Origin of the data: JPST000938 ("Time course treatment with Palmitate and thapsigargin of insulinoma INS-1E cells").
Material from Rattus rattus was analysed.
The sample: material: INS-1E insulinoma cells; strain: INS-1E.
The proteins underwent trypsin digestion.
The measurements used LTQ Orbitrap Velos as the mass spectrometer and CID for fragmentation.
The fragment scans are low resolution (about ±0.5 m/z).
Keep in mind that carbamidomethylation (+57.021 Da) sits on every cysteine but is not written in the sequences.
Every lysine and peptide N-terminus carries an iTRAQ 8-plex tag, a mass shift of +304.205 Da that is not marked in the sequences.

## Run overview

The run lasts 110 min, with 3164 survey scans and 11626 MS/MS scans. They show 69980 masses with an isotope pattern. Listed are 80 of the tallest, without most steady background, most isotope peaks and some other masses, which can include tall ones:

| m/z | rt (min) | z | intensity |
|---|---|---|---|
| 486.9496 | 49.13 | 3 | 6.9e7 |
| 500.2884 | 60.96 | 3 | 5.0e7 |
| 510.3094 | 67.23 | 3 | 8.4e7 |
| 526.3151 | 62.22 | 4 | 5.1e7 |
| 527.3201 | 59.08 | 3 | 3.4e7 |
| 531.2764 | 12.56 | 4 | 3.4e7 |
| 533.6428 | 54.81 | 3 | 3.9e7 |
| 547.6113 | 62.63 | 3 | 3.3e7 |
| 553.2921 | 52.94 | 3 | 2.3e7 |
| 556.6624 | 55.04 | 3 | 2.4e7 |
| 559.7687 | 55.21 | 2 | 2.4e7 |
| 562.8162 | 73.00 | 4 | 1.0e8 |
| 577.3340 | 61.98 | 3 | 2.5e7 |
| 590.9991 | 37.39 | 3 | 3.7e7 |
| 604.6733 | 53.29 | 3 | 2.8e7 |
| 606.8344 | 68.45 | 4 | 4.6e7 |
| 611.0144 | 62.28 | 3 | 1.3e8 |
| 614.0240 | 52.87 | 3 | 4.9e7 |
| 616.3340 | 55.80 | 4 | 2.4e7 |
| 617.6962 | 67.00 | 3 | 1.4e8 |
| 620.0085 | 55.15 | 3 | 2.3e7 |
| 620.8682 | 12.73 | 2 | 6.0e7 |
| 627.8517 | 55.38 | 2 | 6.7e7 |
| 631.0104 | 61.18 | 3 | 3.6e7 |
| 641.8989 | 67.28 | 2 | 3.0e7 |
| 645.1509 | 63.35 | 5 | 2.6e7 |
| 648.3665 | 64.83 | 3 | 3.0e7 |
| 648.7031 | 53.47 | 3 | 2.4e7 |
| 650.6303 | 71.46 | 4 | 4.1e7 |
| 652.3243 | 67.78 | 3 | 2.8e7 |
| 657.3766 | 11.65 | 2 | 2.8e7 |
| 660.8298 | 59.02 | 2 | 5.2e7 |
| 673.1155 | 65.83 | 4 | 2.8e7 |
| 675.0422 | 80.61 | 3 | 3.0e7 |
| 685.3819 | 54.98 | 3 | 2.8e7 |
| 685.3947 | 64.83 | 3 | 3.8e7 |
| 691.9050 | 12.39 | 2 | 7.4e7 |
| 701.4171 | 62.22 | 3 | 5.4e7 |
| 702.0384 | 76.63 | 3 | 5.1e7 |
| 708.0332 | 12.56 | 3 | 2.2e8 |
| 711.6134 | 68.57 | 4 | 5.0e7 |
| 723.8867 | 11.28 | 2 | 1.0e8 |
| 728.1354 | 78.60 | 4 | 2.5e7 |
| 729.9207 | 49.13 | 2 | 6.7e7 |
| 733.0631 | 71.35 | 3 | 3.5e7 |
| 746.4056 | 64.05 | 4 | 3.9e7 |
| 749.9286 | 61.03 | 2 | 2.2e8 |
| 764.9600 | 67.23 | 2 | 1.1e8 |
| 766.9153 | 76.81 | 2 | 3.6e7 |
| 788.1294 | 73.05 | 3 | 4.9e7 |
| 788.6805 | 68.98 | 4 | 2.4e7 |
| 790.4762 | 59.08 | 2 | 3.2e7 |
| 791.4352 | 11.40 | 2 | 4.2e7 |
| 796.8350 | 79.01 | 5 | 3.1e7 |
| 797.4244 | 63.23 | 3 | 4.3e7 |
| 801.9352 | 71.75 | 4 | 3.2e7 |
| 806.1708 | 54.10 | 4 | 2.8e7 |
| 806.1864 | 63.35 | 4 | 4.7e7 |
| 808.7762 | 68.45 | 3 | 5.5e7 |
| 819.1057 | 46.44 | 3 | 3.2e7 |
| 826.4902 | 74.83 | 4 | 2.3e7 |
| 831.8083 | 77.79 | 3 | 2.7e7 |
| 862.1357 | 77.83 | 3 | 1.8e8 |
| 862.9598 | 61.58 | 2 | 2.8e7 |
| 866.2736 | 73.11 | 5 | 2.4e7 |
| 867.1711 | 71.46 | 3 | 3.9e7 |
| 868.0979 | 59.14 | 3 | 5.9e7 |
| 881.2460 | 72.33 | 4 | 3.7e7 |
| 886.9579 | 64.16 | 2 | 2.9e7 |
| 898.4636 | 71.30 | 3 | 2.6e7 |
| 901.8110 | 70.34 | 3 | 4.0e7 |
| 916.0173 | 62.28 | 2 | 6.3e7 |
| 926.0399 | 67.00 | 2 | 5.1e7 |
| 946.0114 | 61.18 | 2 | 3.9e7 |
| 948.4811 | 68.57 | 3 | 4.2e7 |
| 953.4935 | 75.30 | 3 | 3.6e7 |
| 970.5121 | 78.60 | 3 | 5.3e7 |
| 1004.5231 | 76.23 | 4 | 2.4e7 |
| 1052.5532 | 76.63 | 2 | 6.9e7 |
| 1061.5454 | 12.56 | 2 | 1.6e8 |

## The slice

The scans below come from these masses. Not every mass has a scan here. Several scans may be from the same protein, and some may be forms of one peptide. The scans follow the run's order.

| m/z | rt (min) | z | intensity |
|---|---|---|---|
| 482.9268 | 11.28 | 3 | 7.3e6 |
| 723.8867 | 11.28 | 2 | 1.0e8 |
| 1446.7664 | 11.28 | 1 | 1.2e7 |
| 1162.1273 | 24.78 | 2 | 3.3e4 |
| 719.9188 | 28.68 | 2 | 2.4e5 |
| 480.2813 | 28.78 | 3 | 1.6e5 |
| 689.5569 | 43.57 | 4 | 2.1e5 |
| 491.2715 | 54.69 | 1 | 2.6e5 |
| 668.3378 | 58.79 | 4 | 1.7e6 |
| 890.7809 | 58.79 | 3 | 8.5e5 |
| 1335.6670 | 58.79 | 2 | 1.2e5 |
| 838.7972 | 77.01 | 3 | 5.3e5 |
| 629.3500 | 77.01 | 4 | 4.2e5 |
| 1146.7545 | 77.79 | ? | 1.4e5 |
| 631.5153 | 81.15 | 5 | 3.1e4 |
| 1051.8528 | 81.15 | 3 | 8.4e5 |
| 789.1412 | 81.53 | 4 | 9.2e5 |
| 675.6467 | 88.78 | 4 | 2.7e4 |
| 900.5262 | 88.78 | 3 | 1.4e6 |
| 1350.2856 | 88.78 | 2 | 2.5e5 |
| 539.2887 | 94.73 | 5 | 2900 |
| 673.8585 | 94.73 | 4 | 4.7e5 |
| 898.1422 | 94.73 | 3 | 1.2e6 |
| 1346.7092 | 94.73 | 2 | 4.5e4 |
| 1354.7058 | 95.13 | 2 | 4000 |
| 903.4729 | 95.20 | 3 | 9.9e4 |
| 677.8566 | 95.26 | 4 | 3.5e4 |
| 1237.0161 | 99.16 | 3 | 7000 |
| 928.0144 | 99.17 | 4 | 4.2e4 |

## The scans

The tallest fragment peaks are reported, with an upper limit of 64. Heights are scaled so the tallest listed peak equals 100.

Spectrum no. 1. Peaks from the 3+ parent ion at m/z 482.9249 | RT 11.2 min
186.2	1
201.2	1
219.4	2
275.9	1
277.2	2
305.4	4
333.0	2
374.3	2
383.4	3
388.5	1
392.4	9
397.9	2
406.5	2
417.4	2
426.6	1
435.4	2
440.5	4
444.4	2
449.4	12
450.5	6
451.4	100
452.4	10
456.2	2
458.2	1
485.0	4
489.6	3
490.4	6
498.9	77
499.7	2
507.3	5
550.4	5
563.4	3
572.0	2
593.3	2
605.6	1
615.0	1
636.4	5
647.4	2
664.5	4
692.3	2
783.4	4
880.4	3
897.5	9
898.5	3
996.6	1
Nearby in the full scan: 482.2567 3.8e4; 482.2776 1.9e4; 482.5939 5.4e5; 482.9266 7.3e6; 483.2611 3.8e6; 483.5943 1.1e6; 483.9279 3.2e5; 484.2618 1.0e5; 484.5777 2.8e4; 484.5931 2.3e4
Peak identities: {"y1 +K": 451.4, "y2 +V": 550.4, "y3 +N": 664.5, "y4^2+ +M[Oxidation]": 406.5, "b1 +S": 392.4, "b2 +D": 507.3, "b3 +E": 636.4, "b4 +M[Oxidation]": 783.4, "b5 +N": 897.5, "b5^2+": 449.4, "b6^2+ +V": 498.9, "y3-17": 647.4, "b4-18^2+": 383.4, "b5-17": 880.4, "b5-18^2+": 440.5, "y1 13C": 452.4, "b5 13C": 898.5}
Top candidate: SDEM[Oxidation]NVK 0.90

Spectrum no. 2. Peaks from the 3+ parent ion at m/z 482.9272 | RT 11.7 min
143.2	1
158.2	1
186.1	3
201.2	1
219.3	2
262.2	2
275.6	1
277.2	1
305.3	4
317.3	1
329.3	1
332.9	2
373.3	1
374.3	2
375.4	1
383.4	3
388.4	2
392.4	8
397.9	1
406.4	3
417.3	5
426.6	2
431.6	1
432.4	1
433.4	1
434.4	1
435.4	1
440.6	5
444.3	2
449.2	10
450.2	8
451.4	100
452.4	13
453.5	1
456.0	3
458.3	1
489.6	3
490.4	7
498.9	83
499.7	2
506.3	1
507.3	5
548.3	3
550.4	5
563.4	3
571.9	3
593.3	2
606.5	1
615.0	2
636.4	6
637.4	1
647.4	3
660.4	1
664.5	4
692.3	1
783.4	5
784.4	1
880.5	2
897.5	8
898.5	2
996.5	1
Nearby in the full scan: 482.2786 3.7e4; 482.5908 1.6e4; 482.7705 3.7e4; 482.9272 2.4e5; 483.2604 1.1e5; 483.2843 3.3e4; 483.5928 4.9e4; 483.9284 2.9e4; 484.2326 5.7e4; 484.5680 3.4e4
Same precursor as scan 1 and at about the same time. Recurring here: that scan's b4, b5, b5^2+, b6^2+, y1, y2, y3 and y4^2+.
Peak identities: {"y1 +K": 451.4, "y2 +V": 550.4, "y3 +N": 664.5, "y3^2+": 332.9, "y4^2+ +M[Oxidation]": 406.4, "b1 +S": 392.4, "b2 +D": 507.3, "b3 +E": 636.4, "b4 +M[Oxidation]": 783.4, "b5 +N": 897.5, "b5^2+": 449.2, "b6^2+ +V": 498.9, "y3-17": 647.4, "b4-18^2+": 383.4, "y1 13C": 452.4, "b3 13C": 637.4, "b4 13C": 784.4, "b5 13C": 898.5}
Top candidate: SDEM[Oxidation]NVK 0.99

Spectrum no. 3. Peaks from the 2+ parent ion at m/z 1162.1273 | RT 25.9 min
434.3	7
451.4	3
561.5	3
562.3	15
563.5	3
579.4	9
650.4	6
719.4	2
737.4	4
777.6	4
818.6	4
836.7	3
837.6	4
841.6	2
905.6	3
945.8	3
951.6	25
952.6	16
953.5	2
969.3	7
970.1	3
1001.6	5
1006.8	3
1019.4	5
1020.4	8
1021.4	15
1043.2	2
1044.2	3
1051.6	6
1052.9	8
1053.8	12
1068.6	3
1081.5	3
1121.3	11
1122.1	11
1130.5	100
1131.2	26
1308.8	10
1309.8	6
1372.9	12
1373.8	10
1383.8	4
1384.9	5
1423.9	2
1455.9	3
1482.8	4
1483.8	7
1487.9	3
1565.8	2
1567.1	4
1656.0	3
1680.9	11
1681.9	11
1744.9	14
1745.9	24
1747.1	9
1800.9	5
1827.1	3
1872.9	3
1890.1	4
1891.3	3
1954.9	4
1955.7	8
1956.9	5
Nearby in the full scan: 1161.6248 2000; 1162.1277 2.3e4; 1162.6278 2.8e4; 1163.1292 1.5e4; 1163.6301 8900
Peak identities: {"y1 +K": 451.4, "y2 +Q": 579.4, "y4 +M[Oxidation]D": 841.6, "y6 +KV": 1372.9, "y7 +D": 1487.9, "y9^2+ +SV": 837.6, "y11 +SE": 1890.1, "b1 +E": 434.3, "b3 +SE": 650.4, "b4 +S": 737.4, "b6 +VD": 951.6, "b7 +K": 1383.8, "b8 +V": 1482.8, "b10 +M[Oxidation]D": 1744.9, "b11 +Q": 1872.9, "y2-18": 561.5, "y2-17": 562.3, "y9-18": 1656.0, "b4-18": 719.4, "y2-17 13C": 563.5, "b6 13C": 952.6, "y6 13C": 1373.8, "y11 13C": 1891.3}
Top candidate: ESESVDKVM[Oxidation]DQK 0.99

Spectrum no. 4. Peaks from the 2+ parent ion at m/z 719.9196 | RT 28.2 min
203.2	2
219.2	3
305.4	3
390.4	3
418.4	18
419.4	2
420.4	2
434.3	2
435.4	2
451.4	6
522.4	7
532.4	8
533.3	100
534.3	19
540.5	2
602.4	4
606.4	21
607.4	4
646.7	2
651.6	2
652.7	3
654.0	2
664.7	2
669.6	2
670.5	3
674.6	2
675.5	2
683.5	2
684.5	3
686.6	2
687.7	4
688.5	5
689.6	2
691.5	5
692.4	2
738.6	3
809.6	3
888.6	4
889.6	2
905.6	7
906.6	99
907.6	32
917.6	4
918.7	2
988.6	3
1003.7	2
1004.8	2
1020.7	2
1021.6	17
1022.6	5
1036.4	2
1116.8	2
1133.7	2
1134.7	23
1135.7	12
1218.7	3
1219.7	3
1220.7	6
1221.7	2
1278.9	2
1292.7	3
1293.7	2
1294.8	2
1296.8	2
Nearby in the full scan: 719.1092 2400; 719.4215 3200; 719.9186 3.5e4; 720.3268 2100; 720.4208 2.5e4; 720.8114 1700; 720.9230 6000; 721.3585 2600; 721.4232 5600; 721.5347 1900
Peak identities: {"y1 +K": 451.4, "y2 +A": 522.4, "y4 +SE": 738.6, "y5 +A": 809.6, "y6 +P": 906.6, "y7 +D": 1021.6, "b1 +I": 418.4, "b2 +D": 533.3, "b6": 917.6, "b7 +A": 988.6, "y1-17": 434.3, "y6-18": 888.6, "b4-18": 683.5, "a1": 390.4, "b1 13C": 419.4, "b2 13C": 534.3, "y6 13C": 907.6, "b6 13C": 918.7, "y7 13C": 1022.6}
Top candidate: IDPASEAK 0.99

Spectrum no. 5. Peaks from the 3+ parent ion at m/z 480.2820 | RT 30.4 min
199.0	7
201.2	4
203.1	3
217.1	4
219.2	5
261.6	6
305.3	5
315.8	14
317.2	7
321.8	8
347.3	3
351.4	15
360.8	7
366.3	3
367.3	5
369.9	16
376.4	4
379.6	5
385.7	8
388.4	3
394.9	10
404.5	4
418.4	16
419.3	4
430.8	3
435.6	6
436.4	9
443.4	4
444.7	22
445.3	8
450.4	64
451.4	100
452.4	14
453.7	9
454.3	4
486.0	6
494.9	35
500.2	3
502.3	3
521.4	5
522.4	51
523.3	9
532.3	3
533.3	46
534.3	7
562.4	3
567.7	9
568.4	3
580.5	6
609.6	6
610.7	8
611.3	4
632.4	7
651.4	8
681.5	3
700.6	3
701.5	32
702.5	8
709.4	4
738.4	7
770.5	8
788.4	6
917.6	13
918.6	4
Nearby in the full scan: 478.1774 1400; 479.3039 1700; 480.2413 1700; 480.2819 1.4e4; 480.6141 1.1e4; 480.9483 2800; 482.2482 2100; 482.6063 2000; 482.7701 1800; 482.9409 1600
Same neutral mass as scan 4, in a different charge state, but 2 min later. The peaks in common include that scan's b1, b2, b6, y1, y2 and y4.
Peak identities: {"y1 +K": 451.4, "y2 +A": 522.4, "y3 +E": 651.4, "y4 +S": 738.4, "y4^2+": 369.9, "y6^2+ +PA": 453.7, "b1 +I": 418.4, "b2 +D": 533.3, "b3^2+ +P": 315.8, "b4 +A": 701.5, "b4^2+": 351.4, "b5 +S": 788.4, "b5^2+": 394.9, "b6 +E": 917.6, "b7^2+ +A": 494.9, "y6-18^2+": 444.7, "b5-18": 770.5, "b6-18^2+": 450.4, "b1 13C": 419.3, "y1 13C": 452.4, "y2 13C": 523.3, "b2 13C": 534.3, "b4 13C": 702.5, "b6 13C": 918.6}
Top candidate: IDPASEAK 0.99

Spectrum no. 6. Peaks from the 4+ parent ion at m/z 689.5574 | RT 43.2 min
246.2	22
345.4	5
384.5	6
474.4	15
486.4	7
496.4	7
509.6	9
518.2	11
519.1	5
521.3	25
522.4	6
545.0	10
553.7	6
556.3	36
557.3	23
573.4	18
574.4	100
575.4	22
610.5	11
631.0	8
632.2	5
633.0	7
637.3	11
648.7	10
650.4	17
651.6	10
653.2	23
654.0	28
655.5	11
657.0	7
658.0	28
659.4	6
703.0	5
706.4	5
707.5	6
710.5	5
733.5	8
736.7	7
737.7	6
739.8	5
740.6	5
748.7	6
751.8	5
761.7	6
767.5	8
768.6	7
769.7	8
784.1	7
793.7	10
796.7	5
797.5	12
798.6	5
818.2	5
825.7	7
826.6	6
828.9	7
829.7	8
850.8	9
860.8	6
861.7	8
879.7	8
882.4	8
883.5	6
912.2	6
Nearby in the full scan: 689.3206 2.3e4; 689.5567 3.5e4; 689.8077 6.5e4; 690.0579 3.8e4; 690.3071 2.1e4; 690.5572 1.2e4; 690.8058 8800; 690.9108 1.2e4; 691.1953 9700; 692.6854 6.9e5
Peak identities: {"y2 +AR": 246.2, "y3 +V": 345.4, "y4 +E": 474.4, "y5 +V": 573.4, "y6 +H": 710.5, "y7 +G": 767.5, "y15^3+": 574.4, "y17^3+ +HT": 654.0, "b2 +TD": 521.3, "b3 +E": 650.4, "b4 +M[Oxidation]": 797.5, "b6^2+ +HT": 518.2, "b8^2+ +AL": 610.5, "b10^2+ +ME": 740.6, "y5-17": 556.3, "b2 13C": 522.4, "b4 13C": 798.6}
Top candidate: TDEM[Oxidation]HTALMEACM[Dioxidation]DGHVEVAR 0.75 or TDEM[Oxidation]HTALM[Dioxidation]EACMDGHVEVAR 0.15

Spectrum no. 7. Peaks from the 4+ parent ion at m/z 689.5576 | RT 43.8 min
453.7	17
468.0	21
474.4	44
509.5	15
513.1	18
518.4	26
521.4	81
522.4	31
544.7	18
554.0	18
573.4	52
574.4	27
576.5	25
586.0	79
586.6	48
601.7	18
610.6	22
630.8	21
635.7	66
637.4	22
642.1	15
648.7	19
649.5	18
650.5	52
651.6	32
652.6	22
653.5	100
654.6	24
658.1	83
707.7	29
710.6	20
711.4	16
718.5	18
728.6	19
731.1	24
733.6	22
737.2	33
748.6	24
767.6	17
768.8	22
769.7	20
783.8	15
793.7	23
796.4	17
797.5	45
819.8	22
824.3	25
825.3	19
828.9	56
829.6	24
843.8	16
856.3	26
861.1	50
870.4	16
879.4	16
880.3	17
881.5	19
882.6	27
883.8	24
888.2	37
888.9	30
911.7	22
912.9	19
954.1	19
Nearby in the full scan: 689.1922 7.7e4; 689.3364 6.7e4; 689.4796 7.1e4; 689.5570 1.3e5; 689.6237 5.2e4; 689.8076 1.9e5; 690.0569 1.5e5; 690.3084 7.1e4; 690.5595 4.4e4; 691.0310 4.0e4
Peak identities: {"y4": 474.4, "y5 +V": 573.4, "y6 +H": 710.6, "y7 +G": 767.6, "y8 +D": 882.6, "y15^2+": 861.1, "y16^2+ +T": 911.7, "b2 +TD": 521.4, "b3 +E": 650.5, "b4 +M[Oxidation]": 797.5, "b5^2+ +H": 468.0, "b6^2+ +T": 518.4, "b7^2+ +A": 554.0, "b8^2+ +L": 610.6, "b2 13C": 522.4}
Top candidate: TDEM[Oxidation]HTALMEACM[Dioxidation]DGHVEVAR 0.60 or TDEM[Oxidation]HTALM[Dioxidation]EACMDGHVEVAR 0.25

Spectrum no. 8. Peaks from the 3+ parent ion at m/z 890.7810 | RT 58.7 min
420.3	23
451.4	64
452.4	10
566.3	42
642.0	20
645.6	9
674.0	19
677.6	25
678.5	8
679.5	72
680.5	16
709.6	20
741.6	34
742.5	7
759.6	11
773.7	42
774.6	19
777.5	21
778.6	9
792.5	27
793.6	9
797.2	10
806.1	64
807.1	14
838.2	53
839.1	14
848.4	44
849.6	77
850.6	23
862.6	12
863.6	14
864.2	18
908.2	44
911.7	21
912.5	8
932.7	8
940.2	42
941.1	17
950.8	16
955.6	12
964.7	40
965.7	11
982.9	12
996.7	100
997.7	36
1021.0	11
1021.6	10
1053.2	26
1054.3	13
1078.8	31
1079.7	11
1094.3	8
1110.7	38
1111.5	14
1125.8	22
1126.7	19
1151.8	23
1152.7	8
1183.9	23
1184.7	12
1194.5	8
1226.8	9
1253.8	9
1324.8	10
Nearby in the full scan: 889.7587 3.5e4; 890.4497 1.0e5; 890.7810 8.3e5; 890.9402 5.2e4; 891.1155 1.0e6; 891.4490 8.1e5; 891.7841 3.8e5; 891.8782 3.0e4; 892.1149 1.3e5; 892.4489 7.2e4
Peak identities: {"y1 +K": 451.4, "y2 +D": 566.3, "y3 +L": 679.5, "y5 +GI": 849.6, "y6 +F": 996.7, "y7 +E": 1125.8, "y8 +Q": 1253.8, "y9 +A": 1324.8, "b1 +D": 420.3, "b8^2+": 674.0, "b9^2+ +A": 709.6, "b10^2+ +Q": 773.7, "b11^2+ +E": 838.2, "b12^2+ +F": 911.7, "b13^2+ +G": 940.2, "b15^2+ +IL": 1053.2, "b16^2+ +D": 1110.7, "b5-18": 955.6, "y1 13C": 452.4, "y3 13C": 680.5, "y5 13C": 850.6, "y6 13C": 997.7, "y7 13C": 1126.7}
Top candidate: DRYM[Oxidation]SPM[Oxidation]EAQEFGILDK 0.99

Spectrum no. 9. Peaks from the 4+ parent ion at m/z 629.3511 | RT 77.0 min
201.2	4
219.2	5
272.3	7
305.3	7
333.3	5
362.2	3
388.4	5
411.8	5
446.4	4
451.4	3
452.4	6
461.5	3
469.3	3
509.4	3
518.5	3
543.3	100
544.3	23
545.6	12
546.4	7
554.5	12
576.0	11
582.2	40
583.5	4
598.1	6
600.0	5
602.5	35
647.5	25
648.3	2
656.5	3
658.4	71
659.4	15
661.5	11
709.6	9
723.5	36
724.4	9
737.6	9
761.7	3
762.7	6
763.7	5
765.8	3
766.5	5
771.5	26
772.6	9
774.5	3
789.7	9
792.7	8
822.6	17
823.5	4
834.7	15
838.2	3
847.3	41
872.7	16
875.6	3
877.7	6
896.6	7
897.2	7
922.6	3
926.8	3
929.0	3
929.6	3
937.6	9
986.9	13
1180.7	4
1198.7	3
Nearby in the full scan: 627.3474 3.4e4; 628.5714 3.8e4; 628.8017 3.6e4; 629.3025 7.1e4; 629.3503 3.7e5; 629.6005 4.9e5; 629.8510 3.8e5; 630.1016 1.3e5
Peak identities: {"y3 +TGR": 333.3, "y4 +I": 446.4, "y5 +P": 543.3, "y5^2+": 272.3, "y6 +D": 658.4, "y7 +L": 771.5, "y8^2+ +K": 602.5, "y10^2+ +TL": 709.6, "y11^2+ +C": 789.7, "y12^2+ +D": 847.3, "y13^2+ +V": 896.6, "b1 +F": 452.4, "b2 +G": 509.4, "b4 +DV": 723.5, "b5 +V": 822.6, "b6 +D": 937.6, "b8 +CT": 1198.7, "b8^2+": 600.0, "b9^2+ +L": 656.5, "b10^2+ +K": 872.7, "b12^2+ +LD": 986.9, "b8-18": 1180.7, "b9-18^2+": 647.5, "y5 13C": 544.3, "y6 13C": 659.4, "b4 13C": 724.4, "y7 13C": 772.6, "b5 13C": 823.5}
Top candidate: FGDVVDCTLKLDPITGR 0.99

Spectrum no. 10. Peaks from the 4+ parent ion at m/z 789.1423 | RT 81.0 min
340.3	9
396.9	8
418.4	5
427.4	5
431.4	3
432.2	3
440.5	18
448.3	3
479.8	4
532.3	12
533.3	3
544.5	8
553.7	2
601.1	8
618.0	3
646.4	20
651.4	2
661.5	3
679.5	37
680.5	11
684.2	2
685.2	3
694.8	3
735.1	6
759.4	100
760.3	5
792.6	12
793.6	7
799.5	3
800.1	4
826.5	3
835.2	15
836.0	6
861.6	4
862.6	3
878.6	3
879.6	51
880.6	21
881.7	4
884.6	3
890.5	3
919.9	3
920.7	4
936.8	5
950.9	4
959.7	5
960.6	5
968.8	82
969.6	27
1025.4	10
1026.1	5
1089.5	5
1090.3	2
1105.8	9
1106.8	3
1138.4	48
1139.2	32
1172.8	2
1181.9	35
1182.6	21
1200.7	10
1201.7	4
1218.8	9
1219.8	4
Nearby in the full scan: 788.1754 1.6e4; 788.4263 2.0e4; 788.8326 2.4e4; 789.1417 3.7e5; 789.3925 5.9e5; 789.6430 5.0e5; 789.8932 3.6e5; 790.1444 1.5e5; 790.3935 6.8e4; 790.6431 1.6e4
Peak identities: {"y4": 448.3, "y8": 890.5, "y14^2+": 799.5, "y15^2+ +A": 835.2, "y16^2+ +V": 884.6, "y17^2+ +A": 919.9, "y18^2+ +P": 968.8, "y18^3+": 646.4, "y19^2+ +L": 1025.4, "y20^2+ +E": 1089.5, "y21^2+ +P": 1138.4, "y21^3+": 759.4, "y22^2+ +S": 1181.9, "b1 +L": 418.4, "b2 +N": 532.3, "b3 +F": 679.5, "b3^2+": 340.3, "b4 +L": 792.6, "b4^2+": 396.9, "b5 +S": 879.6, "b5^2+": 440.5, "b7 +PE": 1105.8, "b8 +L": 1218.8, "b5-18": 861.6, "b8-18": 1200.7, "a3": 651.4, "b2 13C": 533.3, "b3 13C": 680.5, "b4 13C": 793.6, "b5 13C": 880.6, "b7 13C": 1106.8, "b8 13C": 1219.8}
Top candidate: LNFLSPELPAVAEFSTNETM[Oxidation]GHSADR 0.98

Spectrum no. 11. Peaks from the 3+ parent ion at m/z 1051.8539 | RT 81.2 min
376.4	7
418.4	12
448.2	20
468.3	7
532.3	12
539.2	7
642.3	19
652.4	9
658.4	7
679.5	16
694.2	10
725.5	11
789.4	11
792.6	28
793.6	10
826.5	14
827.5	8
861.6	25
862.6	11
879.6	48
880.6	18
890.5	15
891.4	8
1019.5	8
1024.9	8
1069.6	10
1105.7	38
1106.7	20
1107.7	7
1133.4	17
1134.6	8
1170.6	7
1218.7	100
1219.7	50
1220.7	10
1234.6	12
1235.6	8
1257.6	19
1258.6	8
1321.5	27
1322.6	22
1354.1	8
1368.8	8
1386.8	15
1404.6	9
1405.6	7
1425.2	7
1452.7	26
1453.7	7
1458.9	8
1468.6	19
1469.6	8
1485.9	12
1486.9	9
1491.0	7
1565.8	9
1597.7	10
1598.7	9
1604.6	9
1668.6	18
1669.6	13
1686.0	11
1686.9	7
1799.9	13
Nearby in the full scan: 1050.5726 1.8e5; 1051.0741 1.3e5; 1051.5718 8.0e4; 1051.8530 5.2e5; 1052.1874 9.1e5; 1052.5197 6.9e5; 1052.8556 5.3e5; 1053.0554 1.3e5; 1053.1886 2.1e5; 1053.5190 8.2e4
The same neutral mass as scan 10, in a different charge state and at about the same time. The peaks in common include that scan's b2, b3, b4, b5, b7, b8, y4 and y8.
Peak identities: {"y4": 448.2, "y6 +GH": 642.3, "y7 +M[Oxidation]": 789.4, "y8 +T": 890.5, "y9 +E": 1019.5, "y10 +N": 1133.4, "y11 +T": 1234.6, "y12 +S": 1321.5, "y13 +F": 1468.6, "y14 +E": 1597.7, "y15 +A": 1668.6, "y19^2+": 1024.9, "b1 +L": 418.4, "b2 +N": 532.3, "b3 +F": 679.5, "b4 +L": 792.6, "b5 +S": 879.6, "b7 +PE": 1105.7, "b8 +L": 1218.7, "b9^2+ +P": 658.4, "b10 +A": 1386.8, "b10^2+": 694.2, "b11 +V": 1485.9, "b13 +AE": 1686.0, "b22^2+": 1354.1, "b5-18": 861.6, "b4 13C": 793.6, "b5-18 13C": 862.6, "b5 13C": 880.6, "y8 13C": 891.4, "b7 13C": 1106.7, "y10 13C": 1134.6, "b8 13C": 1219.7, "y11 13C": 1235.6, "y12 13C": 1322.6, "y13 13C": 1469.6, "b11 13C": 1486.9, "y14 13C": 1598.7, "y15 13C": 1669.6, "b13 13C": 1686.9}
Top candidate: LNFLSPELPAVAEFSTNETM[Oxidation]GHSADR 0.99

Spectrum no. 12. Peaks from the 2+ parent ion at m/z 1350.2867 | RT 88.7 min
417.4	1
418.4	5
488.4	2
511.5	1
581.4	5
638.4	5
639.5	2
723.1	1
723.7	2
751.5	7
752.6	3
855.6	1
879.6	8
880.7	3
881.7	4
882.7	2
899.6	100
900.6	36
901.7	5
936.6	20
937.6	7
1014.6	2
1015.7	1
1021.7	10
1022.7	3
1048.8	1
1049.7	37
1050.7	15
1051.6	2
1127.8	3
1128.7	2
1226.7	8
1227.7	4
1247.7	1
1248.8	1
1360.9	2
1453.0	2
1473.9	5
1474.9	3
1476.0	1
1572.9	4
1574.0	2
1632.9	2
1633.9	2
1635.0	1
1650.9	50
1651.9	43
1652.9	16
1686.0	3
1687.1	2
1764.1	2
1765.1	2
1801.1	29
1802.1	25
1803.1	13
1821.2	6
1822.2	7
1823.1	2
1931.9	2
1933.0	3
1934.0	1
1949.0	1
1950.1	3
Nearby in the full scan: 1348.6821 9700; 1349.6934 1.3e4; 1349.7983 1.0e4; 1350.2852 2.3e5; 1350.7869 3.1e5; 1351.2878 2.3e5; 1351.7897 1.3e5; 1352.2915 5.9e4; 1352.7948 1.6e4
Peak identities: {"y4": 488.4, "y8": 899.6, "y9 +D": 1014.6, "y10 +L": 1127.8, "y11 +V": 1226.7, "y15": 1650.9, "y17 +GI": 1821.2, "b1 +L": 418.4, "b2 +Y": 581.4, "b3 +G": 638.4, "b4 +I": 751.5, "b5 +Q": 879.6, "b6 +G": 936.6, "b7 +I": 1049.7, "b10 +PTL": 1360.9, "b11 +I": 1473.9, "b12 +V": 1572.9, "b13 +L": 1686.0, "b14 +D": 1801.1, "y15-17": 1633.9, "a7": 1021.7, "b3 13C": 639.5, "b4 13C": 752.6, "b5 13C": 880.7, "y8 13C": 900.6, "b6 13C": 937.6, "y9 13C": 1015.7, "b7 13C": 1050.7, "y11 13C": 1227.7, "b11 13C": 1474.9, "b12 13C": 1574.0, "y15-17 13C": 1635.0, "y15 13C": 1651.9, "b13 13C": 1687.1, "b14 13C": 1802.1, "y17 13C": 1822.2}
Top candidate: LYGIQGIPTLIVLDPQGEVITR 0.99

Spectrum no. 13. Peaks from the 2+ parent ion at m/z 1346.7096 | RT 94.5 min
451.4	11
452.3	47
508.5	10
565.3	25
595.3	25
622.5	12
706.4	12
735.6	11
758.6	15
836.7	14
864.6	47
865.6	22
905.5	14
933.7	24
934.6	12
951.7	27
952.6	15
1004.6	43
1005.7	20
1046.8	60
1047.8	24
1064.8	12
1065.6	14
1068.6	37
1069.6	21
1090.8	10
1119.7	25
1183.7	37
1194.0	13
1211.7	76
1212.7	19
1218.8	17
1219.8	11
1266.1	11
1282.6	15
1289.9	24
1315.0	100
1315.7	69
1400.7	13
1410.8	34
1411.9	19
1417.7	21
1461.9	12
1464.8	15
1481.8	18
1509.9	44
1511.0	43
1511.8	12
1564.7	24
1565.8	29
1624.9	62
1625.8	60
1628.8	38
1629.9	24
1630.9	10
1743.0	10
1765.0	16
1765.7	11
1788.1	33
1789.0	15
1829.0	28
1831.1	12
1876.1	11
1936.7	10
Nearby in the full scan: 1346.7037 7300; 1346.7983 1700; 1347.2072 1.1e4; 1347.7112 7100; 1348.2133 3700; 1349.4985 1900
Peak identities: {"y1 +K": 451.4, "y2 +G": 508.5, "y3 +S": 595.3, "y4 +Y": 758.6, "y5 +M[Oxidation]": 905.5, "y6 +Y": 1068.6, "y7 +D": 1183.7, "y8 +V": 1282.6, "y10 +QA": 1481.8, "y11 +F": 1628.8, "y13 +SI": 1829.0, "b1 +F": 452.3, "b2 +I": 565.3, "b3 +G": 622.5, "b4 +L": 735.6, "b5 +E": 864.6, "b6 +S": 951.7, "b8 +IF": 1211.7, "b10 +QA": 1410.8, "b11 +V": 1509.9, "b12 +D": 1624.9, "b13 +Y": 1788.1, "y10-17": 1464.8, "b6-18": 933.7, "b7-18": 1046.8, "a5": 836.7, "b7 or y16^2+": 1064.8, "b5 13C": 865.6, "b6-18 13C": 934.6, "b6 13C": 952.6, "b7-18 13C": 1047.8, "y6 13C": 1069.6, "b8 13C": 1212.7, "b10 13C": 1411.9, "b11 13C": 1511.0, "b12 13C": 1625.8, "y11 13C": 1629.9, "b13 13C": 1789.0}
Top candidate: FIGLESIFQAVDYM[Oxidation]YSGK 0.99

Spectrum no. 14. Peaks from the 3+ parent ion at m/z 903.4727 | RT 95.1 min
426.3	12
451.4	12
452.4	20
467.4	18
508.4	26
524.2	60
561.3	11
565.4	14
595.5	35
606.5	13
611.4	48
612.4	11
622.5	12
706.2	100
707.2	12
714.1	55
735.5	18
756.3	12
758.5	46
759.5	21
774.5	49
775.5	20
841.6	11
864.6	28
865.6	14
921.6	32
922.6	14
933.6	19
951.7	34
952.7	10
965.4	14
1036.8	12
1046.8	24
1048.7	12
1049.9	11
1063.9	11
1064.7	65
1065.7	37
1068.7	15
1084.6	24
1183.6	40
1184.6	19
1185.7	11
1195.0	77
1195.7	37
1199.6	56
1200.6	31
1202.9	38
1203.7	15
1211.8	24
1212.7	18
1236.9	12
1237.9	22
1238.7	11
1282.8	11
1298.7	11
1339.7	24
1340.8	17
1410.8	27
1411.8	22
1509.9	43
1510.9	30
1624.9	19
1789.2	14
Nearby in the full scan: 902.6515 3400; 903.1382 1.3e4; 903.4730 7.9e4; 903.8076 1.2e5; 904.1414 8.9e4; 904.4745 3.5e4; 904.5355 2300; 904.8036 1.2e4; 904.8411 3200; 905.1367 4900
Against scan 13, this peptide measures about 15.99 Da heavier. Recurring here: that scan's b8, b10, b11, b12, y1, y2, y3 and y4. Shifted by that mass: that scan's y5 to 921.6, y6 to 1084.6, y7 to 1199.6, y8 to 1298.7.
Peak identities: {"y1 +K": 451.4, "y2 +G": 508.4, "y3 +S": 595.5, "y4 +Y": 758.5, "y5 +M[Dioxidation]": 921.6, "y6 +Y": 1084.6, "y7 +D": 1199.6, "y8 +V": 1298.7, "b1 +F": 452.4, "b2 +I": 565.4, "b3 +G": 622.5, "b4 +L": 735.5, "b5 +E": 864.6, "b6 +S": 951.7, "b7 +I": 1064.7, "b8 +F": 1211.8, "b8^2+": 606.5, "b10 +QA": 1410.8, "b10^2+": 706.2, "b11 +V": 1509.9, "b12 +D": 1624.9, "b6-18": 933.6, "b7-18": 1046.8, "b15-18^2+": 1048.7, "a7": 1036.8, "y4 13C": 759.5, "b5 13C": 865.6, "y5 13C": 922.6, "b6 13C": 952.7, "b7 13C": 1065.7, "y7 13C": 1200.6, "b8 13C": 1212.7, "b10 13C": 1411.8, "b11 13C": 1510.9}
Top candidate: FIGLESIFQAVDYM[Dioxidation]YSGK 0.90

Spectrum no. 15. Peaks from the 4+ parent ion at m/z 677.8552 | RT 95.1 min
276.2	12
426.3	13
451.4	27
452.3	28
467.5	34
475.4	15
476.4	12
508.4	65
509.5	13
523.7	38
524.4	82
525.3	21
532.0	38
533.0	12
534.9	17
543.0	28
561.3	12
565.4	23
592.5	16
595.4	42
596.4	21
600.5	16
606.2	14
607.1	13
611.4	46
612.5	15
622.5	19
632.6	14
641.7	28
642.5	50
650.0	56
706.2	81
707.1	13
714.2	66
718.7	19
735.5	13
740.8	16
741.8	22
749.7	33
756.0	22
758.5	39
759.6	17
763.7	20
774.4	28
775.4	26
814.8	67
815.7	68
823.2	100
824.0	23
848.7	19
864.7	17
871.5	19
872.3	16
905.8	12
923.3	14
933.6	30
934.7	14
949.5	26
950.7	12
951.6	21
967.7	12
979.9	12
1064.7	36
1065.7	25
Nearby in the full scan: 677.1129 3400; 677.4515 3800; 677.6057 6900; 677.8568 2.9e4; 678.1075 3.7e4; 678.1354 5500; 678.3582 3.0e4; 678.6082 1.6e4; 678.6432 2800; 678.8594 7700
The same neutral mass as scan 14, at another charge and at about the same time. Recurring here: that scan's b5, b6, b7, b10^2+, y1, y2, y3 and y4.
Peak identities: {"y1 +K": 451.4, "y2 +G": 508.4, "y3 +S": 595.4, "y4 +Y": 758.5, "y6^2+ +YM[Dioxidation]": 543.0, "y7^2+ +D": 600.5, "y8^2+ +V": 650.0, "y10^2+ +QA": 749.7, "y11^2+ +F": 823.2, "y13^2+ +SI": 923.3, "b1 +F": 452.3, "b2 +I": 565.4, "b3 +G": 622.5, "b4 +L": 735.5, "b5 +E": 864.7, "b6 +S": 951.6, "b7 +I": 1064.7, "b10^2+ +FQA": 706.2, "y2 13C": 509.5, "y3 13C": 596.4, "y4 13C": 759.6, "b7 13C": 1065.7}
Top candidate: FIGLESIFQAVDYM[Dioxidation]YSGK 0.85

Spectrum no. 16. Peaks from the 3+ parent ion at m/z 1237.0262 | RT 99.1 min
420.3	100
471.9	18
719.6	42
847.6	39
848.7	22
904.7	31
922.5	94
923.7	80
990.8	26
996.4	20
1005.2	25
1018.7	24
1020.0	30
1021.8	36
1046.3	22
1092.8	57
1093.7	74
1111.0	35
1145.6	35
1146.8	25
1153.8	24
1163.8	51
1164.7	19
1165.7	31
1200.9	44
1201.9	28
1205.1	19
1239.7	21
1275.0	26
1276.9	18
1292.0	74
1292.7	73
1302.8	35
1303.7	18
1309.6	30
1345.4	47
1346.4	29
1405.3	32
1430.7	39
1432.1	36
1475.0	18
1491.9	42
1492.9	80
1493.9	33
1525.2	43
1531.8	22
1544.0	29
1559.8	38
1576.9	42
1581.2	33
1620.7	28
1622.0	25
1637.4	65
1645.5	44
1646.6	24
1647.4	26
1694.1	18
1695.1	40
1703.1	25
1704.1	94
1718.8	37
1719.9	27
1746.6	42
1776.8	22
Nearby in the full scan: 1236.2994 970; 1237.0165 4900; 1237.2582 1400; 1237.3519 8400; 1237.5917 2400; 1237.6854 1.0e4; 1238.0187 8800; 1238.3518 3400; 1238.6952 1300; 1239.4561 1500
Peak identities: {"y8": 922.5, "y9 +V": 1021.8, "y10 +A": 1092.8, "y11 +A": 1163.8, "y12 +Q": 1292.0, "y14 +SL": 1491.9, "y16 +VQ": 1718.8, "y19^2+ +EQK": 1205.1, "y24^2+": 1432.1, "y27^2+ +LGQ": 1581.2, "y28^2+ +E": 1645.5, "b1 +D": 420.3, "b4 +ELG": 719.6, "b5 +Q": 847.6, "b6 +G": 904.7, "b8 +LQ": 1145.6, "b11 +GVE": 1430.7, "b13^2+ +QK": 996.4, "b19^2+": 1309.6, "y14-17": 1475.0, "b17-18^2+": 1200.9, "b5 13C": 848.7, "b8 13C": 1146.8, "y11 13C": 1164.7, "y16 13C": 1719.9}
Top candidate: DELGQGLQGVEQKVQSLQAAVGTFESILR 0.90

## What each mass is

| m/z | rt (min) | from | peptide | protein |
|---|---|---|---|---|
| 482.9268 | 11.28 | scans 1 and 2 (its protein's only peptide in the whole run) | SDEM[Oxidation]NVK | Myl6 (rests on one peptide) |
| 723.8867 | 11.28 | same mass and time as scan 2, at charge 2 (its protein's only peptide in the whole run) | SDEM[Oxidation]NVK | Myl6 (rests on one peptide) |
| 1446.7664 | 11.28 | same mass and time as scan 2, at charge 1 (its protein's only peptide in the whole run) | SDEM[Oxidation]NVK | Myl6 (rests on one peptide) |
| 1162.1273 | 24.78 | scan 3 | ESESVDKVM[Oxidation]DQK | Hnrnpd |
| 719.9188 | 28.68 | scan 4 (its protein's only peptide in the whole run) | IDPASEAK | Foxk1 (rests on one peptide) |
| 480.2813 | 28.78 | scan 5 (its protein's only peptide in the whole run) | IDPASEAK | Foxk1 (rests on one peptide) |
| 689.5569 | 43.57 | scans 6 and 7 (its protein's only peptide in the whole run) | TDEM[Oxidation]HTALMEACM[Dioxidation]DGHVEVAR (site uncertain) | Ankhd1 (rests on one peptide) |
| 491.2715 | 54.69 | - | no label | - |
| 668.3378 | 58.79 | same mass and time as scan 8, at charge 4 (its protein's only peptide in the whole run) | DRYM[Oxidation]SPM[Oxidation]EAQEFGILDK | Clpp (rests on one peptide) |
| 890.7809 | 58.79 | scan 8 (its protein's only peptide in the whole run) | DRYM[Oxidation]SPM[Oxidation]EAQEFGILDK | Clpp (rests on one peptide) |
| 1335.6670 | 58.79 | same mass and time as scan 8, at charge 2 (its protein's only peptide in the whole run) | DRYM[Oxidation]SPM[Oxidation]EAQEFGILDK | Clpp (rests on one peptide) |
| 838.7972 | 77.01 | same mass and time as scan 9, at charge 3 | FGDVVDCTLKLDPITGR | Hnrnpd |
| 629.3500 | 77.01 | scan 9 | FGDVVDCTLKLDPITGR | Hnrnpd |
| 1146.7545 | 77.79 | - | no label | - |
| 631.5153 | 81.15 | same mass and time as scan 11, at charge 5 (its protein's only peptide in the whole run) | LNFLSPELPAVAEFSTNETM[Oxidation]GHSADR | Hadhb (rests on one peptide) |
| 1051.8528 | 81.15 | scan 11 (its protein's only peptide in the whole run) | LNFLSPELPAVAEFSTNETM[Oxidation]GHSADR | Hadhb (rests on one peptide) |
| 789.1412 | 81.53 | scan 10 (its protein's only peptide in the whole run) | LNFLSPELPAVAEFSTNETM[Oxidation]GHSADR | Hadhb (rests on one peptide) |
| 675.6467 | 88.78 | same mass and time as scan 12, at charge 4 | LYGIQGIPTLIVLDPQGEVITR | Nxn |
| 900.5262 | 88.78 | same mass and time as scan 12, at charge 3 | LYGIQGIPTLIVLDPQGEVITR | Nxn |
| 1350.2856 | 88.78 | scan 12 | LYGIQGIPTLIVLDPQGEVITR | Nxn |
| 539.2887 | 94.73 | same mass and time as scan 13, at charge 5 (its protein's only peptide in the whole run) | FIGLESIFQAVDYM[Oxidation]YSGK | Ptgr3 (rests on one peptide) |
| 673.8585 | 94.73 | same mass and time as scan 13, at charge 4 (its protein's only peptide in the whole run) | FIGLESIFQAVDYM[Oxidation]YSGK | Ptgr3 (rests on one peptide) |
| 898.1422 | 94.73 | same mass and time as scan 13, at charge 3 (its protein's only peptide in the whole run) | FIGLESIFQAVDYM[Oxidation]YSGK | Ptgr3 (rests on one peptide) |
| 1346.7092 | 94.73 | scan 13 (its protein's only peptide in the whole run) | FIGLESIFQAVDYM[Oxidation]YSGK | Ptgr3 (rests on one peptide) |
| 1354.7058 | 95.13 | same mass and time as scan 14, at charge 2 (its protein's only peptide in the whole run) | FIGLESIFQAVDYM[Dioxidation]YSGK | Ptgr3 (rests on one peptide) |
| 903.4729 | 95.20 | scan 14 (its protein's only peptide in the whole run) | FIGLESIFQAVDYM[Dioxidation]YSGK | Ptgr3 (rests on one peptide) |
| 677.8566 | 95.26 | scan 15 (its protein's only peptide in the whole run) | FIGLESIFQAVDYM[Dioxidation]YSGK | Ptgr3 (rests on one peptide) |
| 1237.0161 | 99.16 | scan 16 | DELGQGLQGVEQKVQSLQAAVGTFESILR | Ckap4 |
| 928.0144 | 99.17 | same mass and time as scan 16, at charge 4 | DELGQGLQGVEQKVQSLQAAVGTFESILR | Ckap4 |

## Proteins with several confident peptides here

- Scans 3 and 9: 2 peptides of Heterogeneous nuclear ribonucleoprotein D0 (Hnrnpd, Q9JJ54, Rattus norvegicus). These scans cover residues 118-134 and 145-156 of its 353 residues.